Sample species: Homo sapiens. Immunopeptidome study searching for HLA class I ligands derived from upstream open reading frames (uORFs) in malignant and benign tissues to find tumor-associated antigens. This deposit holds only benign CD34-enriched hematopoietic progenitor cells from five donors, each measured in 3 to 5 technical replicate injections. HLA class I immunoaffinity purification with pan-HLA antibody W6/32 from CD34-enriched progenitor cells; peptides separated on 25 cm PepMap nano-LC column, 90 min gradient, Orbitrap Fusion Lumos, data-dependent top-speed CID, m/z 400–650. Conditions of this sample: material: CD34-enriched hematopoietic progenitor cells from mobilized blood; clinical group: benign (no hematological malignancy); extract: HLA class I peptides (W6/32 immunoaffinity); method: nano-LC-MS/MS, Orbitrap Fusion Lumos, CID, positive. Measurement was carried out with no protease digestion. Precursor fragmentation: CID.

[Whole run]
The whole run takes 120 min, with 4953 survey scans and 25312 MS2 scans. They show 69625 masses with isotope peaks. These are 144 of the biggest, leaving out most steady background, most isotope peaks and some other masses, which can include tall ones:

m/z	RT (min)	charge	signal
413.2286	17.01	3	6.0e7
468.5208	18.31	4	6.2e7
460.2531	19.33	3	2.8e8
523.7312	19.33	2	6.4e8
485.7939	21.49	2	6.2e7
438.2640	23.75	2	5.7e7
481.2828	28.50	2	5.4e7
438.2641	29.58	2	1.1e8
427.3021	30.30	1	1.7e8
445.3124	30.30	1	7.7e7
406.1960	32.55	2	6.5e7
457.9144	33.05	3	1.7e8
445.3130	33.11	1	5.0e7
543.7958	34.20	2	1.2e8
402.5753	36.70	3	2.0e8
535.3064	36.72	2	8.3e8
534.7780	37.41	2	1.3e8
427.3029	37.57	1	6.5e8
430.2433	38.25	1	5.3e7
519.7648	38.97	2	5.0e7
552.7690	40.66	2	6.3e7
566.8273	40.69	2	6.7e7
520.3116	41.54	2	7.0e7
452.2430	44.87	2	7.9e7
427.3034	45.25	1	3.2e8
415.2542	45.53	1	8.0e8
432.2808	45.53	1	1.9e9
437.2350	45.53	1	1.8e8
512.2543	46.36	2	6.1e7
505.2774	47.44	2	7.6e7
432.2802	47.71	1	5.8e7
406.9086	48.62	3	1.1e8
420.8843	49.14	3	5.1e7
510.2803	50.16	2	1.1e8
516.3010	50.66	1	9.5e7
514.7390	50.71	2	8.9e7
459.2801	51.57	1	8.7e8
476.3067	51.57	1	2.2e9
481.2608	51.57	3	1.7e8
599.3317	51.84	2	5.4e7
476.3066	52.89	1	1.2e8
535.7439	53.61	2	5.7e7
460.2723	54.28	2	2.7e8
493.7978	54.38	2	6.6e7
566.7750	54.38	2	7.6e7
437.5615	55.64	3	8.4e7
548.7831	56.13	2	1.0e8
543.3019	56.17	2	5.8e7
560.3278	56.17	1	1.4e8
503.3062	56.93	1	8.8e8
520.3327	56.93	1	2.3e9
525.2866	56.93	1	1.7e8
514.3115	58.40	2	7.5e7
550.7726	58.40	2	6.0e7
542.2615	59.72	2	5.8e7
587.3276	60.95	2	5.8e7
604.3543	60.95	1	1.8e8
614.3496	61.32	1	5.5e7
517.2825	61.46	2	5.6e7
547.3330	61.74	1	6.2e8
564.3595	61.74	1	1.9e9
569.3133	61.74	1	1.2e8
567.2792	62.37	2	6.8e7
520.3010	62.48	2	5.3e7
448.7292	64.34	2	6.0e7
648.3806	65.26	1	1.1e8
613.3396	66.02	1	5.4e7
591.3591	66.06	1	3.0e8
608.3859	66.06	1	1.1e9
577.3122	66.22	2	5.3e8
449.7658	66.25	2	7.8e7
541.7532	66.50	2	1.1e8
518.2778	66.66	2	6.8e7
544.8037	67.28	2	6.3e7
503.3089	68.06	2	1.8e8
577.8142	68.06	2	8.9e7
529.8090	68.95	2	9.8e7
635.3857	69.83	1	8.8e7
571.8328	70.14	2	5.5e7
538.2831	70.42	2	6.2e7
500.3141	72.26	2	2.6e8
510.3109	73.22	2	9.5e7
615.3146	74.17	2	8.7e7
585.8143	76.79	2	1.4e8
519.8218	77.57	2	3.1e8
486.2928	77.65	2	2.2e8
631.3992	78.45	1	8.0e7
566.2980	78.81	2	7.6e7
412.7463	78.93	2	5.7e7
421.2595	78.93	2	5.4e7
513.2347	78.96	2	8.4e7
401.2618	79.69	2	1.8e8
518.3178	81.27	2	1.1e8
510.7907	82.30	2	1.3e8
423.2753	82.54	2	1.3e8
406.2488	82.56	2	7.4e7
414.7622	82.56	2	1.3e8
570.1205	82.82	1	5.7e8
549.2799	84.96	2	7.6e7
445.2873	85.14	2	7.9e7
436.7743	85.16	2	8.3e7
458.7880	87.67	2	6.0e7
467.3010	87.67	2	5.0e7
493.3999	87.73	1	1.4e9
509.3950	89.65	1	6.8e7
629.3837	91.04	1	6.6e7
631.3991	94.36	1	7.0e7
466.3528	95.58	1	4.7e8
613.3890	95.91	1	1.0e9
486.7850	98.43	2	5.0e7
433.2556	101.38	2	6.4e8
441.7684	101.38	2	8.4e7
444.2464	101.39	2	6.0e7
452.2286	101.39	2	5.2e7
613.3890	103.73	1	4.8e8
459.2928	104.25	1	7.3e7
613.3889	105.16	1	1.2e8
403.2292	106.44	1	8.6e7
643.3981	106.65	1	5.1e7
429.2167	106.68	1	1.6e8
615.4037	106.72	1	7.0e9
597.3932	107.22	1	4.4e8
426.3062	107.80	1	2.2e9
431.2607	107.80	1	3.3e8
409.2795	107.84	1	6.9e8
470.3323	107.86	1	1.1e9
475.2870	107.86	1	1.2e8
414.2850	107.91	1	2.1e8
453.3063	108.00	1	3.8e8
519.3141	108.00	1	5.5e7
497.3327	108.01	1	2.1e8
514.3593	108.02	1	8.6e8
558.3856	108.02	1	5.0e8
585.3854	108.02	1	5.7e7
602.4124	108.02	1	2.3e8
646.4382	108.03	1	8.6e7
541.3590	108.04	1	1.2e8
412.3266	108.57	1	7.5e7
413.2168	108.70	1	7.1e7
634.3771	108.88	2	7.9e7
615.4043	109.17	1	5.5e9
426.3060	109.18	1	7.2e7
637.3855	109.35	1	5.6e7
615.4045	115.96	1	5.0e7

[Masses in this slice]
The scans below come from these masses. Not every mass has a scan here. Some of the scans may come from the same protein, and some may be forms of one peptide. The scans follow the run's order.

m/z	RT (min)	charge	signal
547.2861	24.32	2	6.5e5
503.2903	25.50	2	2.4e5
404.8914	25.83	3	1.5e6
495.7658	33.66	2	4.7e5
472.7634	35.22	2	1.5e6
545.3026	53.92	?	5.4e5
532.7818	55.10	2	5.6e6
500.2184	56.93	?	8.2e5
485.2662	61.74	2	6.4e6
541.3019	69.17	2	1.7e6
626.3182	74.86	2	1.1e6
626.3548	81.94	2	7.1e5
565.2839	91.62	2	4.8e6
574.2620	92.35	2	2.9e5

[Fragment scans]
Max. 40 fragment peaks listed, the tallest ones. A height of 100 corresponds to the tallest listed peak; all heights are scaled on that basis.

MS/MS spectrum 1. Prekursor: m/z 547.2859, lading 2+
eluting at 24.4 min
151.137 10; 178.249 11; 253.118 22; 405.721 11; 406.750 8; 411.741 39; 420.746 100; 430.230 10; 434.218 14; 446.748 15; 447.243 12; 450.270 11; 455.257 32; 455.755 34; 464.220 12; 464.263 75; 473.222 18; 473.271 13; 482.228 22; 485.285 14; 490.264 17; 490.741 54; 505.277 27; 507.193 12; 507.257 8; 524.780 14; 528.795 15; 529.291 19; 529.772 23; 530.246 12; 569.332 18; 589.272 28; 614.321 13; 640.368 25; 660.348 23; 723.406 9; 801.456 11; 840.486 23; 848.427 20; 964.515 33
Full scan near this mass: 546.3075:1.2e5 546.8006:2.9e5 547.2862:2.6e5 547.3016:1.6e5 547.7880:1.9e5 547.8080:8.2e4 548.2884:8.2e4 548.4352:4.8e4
Matched peaks: b(4)+ = 485.285; b(5)+ +E = 614.321; b(7)+ +SF = 848.427; b(8)-NH3++ = 473.222
Putative peptide: AREKESFNL
Confidence: possible
Other possibilities: none close
From: E3 ubiquitin-protein ligase BRE1B (RNF40, O75150), if the peptide is right

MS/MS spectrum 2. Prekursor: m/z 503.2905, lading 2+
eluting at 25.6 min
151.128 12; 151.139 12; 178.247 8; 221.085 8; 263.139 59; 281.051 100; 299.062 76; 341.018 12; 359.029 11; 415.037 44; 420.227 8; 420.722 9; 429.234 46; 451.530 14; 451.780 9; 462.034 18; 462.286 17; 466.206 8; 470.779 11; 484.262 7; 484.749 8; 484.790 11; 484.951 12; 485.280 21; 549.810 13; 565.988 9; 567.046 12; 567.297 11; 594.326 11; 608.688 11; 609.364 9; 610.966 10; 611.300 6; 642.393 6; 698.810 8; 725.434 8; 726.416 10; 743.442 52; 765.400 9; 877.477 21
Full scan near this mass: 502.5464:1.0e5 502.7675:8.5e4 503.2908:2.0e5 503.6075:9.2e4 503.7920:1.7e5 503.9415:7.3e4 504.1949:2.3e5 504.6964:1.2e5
Matched peaks: y(2)+ +PF = 263.139; y(8)+ = 877.477; b(6)+ = 642.393; b(7)+ +T = 743.442; b(7)-H2O+ = 725.434; b(7)-NH3+ = 726.416
Putative peptide: KNKLASTPF
Confidence: probable
Other possibilities: none close
From: Lamina-associated polypeptide 2, isoform alpha (TMPO, P42166)

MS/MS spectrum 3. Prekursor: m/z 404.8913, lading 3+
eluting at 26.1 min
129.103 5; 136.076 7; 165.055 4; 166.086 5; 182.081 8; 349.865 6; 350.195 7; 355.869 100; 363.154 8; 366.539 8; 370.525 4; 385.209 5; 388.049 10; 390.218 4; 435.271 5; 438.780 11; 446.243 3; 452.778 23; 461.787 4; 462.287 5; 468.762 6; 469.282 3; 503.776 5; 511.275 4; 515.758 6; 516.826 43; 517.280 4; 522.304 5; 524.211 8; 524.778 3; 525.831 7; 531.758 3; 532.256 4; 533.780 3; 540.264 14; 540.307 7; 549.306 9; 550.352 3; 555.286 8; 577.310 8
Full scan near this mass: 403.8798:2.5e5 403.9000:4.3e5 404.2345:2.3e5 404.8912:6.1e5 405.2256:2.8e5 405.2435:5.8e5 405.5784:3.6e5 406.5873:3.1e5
Matched peaks: y(1)+ +F = 166.086; y(3)+ +LR = 435.271; y(4)+ +S = 522.304; b(7)++ = 446.243; b(4)-NH3+ = 511.275; imm. Y = 136.076
Putative peptide: RRTNYSLRF
Confidence: probable
Other possibilities: none close
From: Capping protein-inhibiting regulator of actin dynamics (CRACD, Q6ZU35)

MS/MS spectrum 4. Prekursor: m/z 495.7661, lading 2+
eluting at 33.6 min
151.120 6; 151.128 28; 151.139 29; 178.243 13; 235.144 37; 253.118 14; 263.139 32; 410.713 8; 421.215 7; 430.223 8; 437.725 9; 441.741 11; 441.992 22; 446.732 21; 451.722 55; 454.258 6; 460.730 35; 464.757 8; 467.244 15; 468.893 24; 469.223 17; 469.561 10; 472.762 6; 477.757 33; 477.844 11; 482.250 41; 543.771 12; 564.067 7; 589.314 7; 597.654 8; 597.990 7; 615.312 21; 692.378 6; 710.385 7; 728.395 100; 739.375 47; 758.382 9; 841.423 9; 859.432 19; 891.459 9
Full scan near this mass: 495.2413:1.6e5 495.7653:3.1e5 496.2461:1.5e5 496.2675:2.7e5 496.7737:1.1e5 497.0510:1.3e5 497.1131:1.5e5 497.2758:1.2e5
Matched peaks: y(6)+ = 615.312; y(7)+ +I = 728.395; y(8)+ +Y = 891.459; b(2)+ +VY = 263.139; b(7)+ = 758.382; b(8)+ +T = 859.432; b(8)++ = 430.223; y(7)-H2O+ = 710.385; b(8)-H2O+ = 841.423; b(8)-H2O++ = 421.215; a(2)+ = 235.144
Putative peptide: VYIGHTSTI
Confidence: confident
Other possibilities: none close
From: Fibrocystin-L (PKHD1L1, Q86WI1)

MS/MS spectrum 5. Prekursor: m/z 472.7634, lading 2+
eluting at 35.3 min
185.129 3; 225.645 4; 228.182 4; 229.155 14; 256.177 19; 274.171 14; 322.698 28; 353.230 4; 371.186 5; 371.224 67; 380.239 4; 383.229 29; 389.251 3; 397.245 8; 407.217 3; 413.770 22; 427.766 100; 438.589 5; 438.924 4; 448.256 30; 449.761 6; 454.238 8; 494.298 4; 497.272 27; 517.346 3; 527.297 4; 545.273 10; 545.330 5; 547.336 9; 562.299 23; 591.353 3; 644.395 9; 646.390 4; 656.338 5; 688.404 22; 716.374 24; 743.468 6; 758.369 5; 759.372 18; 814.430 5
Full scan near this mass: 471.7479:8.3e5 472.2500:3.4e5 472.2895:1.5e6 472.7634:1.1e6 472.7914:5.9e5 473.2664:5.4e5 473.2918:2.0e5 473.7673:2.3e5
Matched peaks: y(2)+ +PI = 229.155; y(4)+ +PG = 383.229; y(5)+ +N = 497.272; b(4)+ = 448.256; b(5)+ +N = 562.299; b(7)+ +PG = 716.374; b(8)++ +P = 407.217; b(5)-NH3+ = 545.273
Putative peptide: KYGVNPGPI
Confidence: confident
Other possibilities: none close
From: Lamina-associated polypeptide 2, isoform alpha (TMPO, P42166)
Looks chimeric with: RVPPPPPIA/2 at m/z 472.29, with b(2)+ = 256.177; b(3)+ = 353.230; y(4)+ = 397.245; y(5)+ = 494.298; b(5)+ = 547.336; y(6)+ = 591.353; y(7)+ = 688.404

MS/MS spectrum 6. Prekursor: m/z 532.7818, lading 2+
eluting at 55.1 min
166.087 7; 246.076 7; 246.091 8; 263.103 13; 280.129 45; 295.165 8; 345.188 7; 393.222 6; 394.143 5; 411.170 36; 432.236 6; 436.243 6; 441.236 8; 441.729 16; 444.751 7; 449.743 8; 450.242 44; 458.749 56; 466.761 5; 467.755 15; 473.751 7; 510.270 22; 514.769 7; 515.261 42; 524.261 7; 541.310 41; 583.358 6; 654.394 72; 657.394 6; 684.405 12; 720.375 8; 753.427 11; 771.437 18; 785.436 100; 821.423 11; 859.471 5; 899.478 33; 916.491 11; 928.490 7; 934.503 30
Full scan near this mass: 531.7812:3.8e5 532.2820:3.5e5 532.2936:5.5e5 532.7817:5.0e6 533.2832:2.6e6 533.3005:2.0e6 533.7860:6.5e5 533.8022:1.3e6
Matched peaks: y(1)+ +F = 166.087; y(2)+ +N = 280.129; y(3)+ +M = 411.170; y(6)+ +PVL = 720.375; y(7)+ +T = 821.423; b(3)+ +SRT = 345.188; b(5)+ +PV = 541.310; b(6)+ +L = 654.394; b(7)+ +M = 785.436; b(7)++ = 393.222; b(8)+ +N = 899.478; b(8)++ = 450.242; y(2)-NH3+ = 263.103; y(3)-NH3+ = 394.143; b(8)-H2O++ = 441.236; b(8)-NH3++ = 441.729; internal MN = 246.091
Putative peptide: SRTPVLMNF
Confidence: confident
Other possibilities: none close
From: Growth hormone-inducible transmembrane protein (GHITM, Q9H3K2)
Looks chimeric with: RLLEATSYL/2 at m/z 533.30, with y(2)+ = 295.165; b(5)+ = 583.358; b(6)+ = 684.405; b(7)+ = 771.437; b(8)+ = 934.503

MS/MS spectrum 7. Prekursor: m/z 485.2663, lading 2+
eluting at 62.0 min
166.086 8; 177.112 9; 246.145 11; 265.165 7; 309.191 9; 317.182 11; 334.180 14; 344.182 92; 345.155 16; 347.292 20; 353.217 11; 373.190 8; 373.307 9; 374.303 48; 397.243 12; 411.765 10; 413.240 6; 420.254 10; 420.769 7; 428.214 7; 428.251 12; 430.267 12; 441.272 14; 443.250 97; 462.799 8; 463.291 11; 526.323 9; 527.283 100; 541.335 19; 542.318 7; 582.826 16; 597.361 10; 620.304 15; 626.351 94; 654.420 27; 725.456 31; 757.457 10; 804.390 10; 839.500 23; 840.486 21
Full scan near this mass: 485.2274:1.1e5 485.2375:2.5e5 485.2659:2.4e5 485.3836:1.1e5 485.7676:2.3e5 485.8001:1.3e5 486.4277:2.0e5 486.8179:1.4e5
Matched peaks: y(3)+ +PEV = 344.182; y(4)+ +V = 443.250; y(5)+ +V = 542.318; b(4)+ = 428.214; b(5)+ +V = 527.283; b(6)+ +V = 626.351; internal IEVV = 441.272
Putative peptide: GQIEVVPEV
Confidence: probable
Other possibilities: none close
From: PHD finger protein 3 (PHF3, Q92576)
Looks chimeric with: KLGEILANL/2 at m/z 485.80, with y(2)+ = 246.145; y(3)+ = 317.182; b(4)+ = 428.251; y(4)+ = 430.267; b(5)+ = 541.335; b(6)+ = 654.420; b(7)+ = 725.456; b(8)+ = 839.500

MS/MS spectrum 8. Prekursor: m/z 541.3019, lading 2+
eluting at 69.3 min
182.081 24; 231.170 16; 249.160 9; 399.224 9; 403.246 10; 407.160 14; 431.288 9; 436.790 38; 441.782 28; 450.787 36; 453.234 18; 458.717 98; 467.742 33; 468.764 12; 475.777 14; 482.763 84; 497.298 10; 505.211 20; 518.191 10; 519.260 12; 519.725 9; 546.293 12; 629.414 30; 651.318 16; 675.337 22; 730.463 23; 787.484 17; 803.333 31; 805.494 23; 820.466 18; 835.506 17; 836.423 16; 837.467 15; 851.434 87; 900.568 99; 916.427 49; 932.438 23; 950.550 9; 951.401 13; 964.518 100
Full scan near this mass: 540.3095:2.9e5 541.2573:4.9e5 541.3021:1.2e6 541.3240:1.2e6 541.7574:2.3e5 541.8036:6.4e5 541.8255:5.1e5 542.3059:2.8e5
Matched peaks: y(2)+ +LV = 231.170; y(4)+ +SL = 431.288; b(5)+ = 651.318; b(7)+ +SL = 851.434; b(8)+ +L = 964.518; b(8)++ = 482.763
Putative peptide: KLMDYSLLV
Confidence: possible
Other possibilities: KIMDYSLLV - possible
These differ only by I and L, which have the same mass.
From: Phosphatidylinositol 5-phosphate 4-kinase type-2 alpha (PIP4K2A, P48426) (or a close relative)
Looks chimeric with: FVRLLTGLY/2 at m/z 541.32, with y(1)+ = 182.081; b(3)+ = 403.246; y(4)+ = 453.234; b(5)+ = 629.414; b(6)+ = 730.463; b(7)+ = 787.484; y(7)+ = 835.506; b(8)+ = 900.568

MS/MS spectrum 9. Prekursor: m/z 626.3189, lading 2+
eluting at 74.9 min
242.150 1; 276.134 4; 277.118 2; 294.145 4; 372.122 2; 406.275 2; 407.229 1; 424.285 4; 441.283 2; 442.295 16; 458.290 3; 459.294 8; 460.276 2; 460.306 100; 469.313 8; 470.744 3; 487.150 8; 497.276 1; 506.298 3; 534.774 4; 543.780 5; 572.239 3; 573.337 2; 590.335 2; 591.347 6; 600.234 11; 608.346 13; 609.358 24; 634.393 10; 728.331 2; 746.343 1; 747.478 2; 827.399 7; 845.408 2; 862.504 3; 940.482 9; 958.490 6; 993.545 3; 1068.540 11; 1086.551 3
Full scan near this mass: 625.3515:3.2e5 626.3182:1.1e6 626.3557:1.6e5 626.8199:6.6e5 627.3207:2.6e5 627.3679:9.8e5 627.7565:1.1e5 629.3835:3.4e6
Matched peaks: y(2)+ +QF = 294.145; y(3)+ +L = 407.229; y(4)+ +V = 506.298; y(5)+ +K = 634.393; y(6)+ +L = 747.478; y(7)+ +D = 862.504; y(8)+ +M = 993.545; y(8)++ = 497.276; b(6)+ = 746.343; b(7)+ +V = 845.408; b(8)+ +L = 958.490; b(9)+ +Q = 1086.551; b(9)++ = 543.780; y(2)-H2O+ = 276.134; y(2)-NH3+ = 277.118; b(3)-H2O+ = 372.122; b(4)-H2O+ = 487.150; b(5)-H2O+ = 600.234; b(6)-H2O+ = 728.331; b(7)-H2O+ = 827.399; b(8)-H2O+ = 940.482; b(8)-H2O++ = 470.744; b(9)-H2O+ = 1068.540; b(9)-H2O++ = 534.774; internal KVLQ = 469.313
Putative peptide: EEMDLKVLQF
Confidence: confident
Other possibilities: none close
From: E3 ubiquitin-protein ligase BRE1B (RNF40, O75150)

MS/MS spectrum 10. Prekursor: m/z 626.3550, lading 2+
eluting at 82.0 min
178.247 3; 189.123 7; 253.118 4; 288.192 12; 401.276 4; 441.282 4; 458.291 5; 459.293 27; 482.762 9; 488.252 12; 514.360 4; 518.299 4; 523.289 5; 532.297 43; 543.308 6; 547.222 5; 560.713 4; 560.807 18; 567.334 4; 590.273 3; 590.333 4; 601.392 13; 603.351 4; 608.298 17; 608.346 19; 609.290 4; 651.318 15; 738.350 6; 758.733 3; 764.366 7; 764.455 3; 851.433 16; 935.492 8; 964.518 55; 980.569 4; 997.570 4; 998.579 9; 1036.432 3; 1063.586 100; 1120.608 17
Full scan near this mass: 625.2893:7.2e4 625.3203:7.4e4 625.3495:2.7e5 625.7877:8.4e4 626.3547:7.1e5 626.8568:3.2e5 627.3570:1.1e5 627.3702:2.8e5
Matched peaks: y(2)+ +GI = 189.123; y(3)+ +V = 288.192; y(4)+ +L = 401.276; y(5)+ +L = 514.360; y(6)+ +S = 601.392; y(7)+ +Y = 764.455; b(4)+ = 488.252; b(5)+ +Y = 651.318; b(6)+ +S = 738.350; b(7)+ +L = 851.433; b(8)+ +L = 964.518; b(8)++ = 482.762; b(9)+ +V = 1063.586; b(9)++ = 532.297; b(10)+ +G = 1120.608; b(10)++ = 560.807; b(9)-H2O++ = 523.289
Putative peptide: KLMDYSLLVGI
Confidence: possible
Other possibilities: KIMDYSLLVGI - possible
These differ only by I and L, which have the same mass.
From: Phosphatidylinositol 5-phosphate 4-kinase type-2 alpha (PIP4K2A, P48426) (or a close relative)

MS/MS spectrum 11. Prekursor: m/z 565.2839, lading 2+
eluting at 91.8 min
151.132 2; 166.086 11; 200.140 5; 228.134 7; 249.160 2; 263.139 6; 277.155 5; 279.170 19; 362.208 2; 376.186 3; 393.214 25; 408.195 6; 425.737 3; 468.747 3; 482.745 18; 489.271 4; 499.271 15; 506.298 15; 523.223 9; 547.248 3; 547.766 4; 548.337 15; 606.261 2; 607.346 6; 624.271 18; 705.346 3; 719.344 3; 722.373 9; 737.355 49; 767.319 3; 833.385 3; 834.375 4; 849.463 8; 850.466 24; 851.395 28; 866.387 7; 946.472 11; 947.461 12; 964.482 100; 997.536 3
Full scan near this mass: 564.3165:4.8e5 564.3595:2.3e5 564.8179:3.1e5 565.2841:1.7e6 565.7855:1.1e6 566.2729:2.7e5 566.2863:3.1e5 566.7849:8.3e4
Matched peaks: y(1)+ +F = 166.086; y(2)+ +I = 279.170; y(3)+ +N = 393.214; y(4)+ +L = 506.298; y(5)+ +T = 607.346; y(6)+ +D = 722.373; b(2)+ +IY = 277.155; b(3)+ +M = 408.195; b(4)+ +D = 523.223; b(5)+ +T = 624.271; b(6)+ +L = 737.355; b(7)+ +N = 851.395; b(8)+ +I = 964.482; y(3)-NH3+ = 376.186; y(4)-NH3+ = 489.271; y(6)-NH3+ = 705.346; b(5)-H2O+ = 606.261; b(6)-H2O+ = 719.344; b(7)-H2O+ = 833.385; b(7)-NH3+ = 834.375; b(8)-H2O+ = 946.472; b(8)-NH3+ = 947.461; a(2)+ = 249.160; internal LN-CO = 200.140; internal LN = 228.134
Putative peptide: IYMDTLNIF
Confidence: confident
Other possibilities: none close
From: Growth hormone-inducible transmembrane protein (GHITM, Q9H3K2)

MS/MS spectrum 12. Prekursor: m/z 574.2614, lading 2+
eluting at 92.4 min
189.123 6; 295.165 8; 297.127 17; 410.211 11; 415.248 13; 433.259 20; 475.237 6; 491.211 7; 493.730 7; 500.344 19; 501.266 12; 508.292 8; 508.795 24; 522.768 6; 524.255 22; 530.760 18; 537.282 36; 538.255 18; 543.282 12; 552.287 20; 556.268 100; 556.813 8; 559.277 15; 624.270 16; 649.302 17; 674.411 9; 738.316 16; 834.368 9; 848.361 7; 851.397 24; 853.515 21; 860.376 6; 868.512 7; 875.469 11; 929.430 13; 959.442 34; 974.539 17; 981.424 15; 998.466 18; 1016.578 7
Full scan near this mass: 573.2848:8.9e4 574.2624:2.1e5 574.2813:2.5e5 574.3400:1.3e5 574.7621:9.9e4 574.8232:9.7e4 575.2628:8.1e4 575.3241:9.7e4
Matched peaks: y(2)+ +FM = 297.127; y(3)+ +I = 410.211; y(4)+ +N = 524.255; b(5)+ = 624.270; b(6)+ +N = 738.316; b(7)+ +I = 851.397; b(8)+ +F = 998.466; b(7)-NH3+ = 834.368
Putative peptide: YMDTLNIFM
Confidence: confident
Other possibilities: none close
From: Growth hormone-inducible transmembrane protein (GHITM, Q9H3K2)

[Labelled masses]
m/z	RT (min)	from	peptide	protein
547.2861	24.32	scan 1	AREKESFNL (uncertain)	RNF40, if the peptide is right
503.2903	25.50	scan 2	KNKLASTPF	TMPO
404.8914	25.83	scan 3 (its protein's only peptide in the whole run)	RRTNYSLRF	CRACD (rests on one peptide)
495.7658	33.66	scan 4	VYIGHTSTI	PKHD1L1
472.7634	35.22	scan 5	KYGVNPGPI	TMPO
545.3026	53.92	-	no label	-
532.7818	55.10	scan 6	SRTPVLMNF	GHITM
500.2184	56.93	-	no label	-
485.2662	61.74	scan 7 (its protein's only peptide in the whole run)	GQIEVVPEV	PHF3 (rests on one peptide)
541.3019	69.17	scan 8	KLMDYSLLV (I or L uncertain)	PIP4K2A (or a close relative)
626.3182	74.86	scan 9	EEMDLKVLQF	RNF40
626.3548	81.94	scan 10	KLMDYSLLVGI (I or L uncertain)	PIP4K2A (or a close relative)
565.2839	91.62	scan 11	IYMDTLNIF	GHITM
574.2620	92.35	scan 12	YMDTLNIFM	GHITM

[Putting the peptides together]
- Scans 2 and 5: 2 peptides of Lamina-associated polypeptide 2, isoform alpha (TMPO, P42166). These scans cover residues 126-134 and 665-673 of its 694 residues.
- Scans 6, 11 and 12: 3 peptides of Growth hormone-inducible transmembrane protein (GHITM, Q9H3K2). These scans cover residues 146-154 and 322-331 of its 345 residues.
- Scans 8 and 10: 2 peptides of Phosphatidylinositol 5-phosphate 4-kinase type-2 alpha (PIP4K2A, P48426). These scans cover residues 270-280 of its 406 residues. Each could also come from a close relative.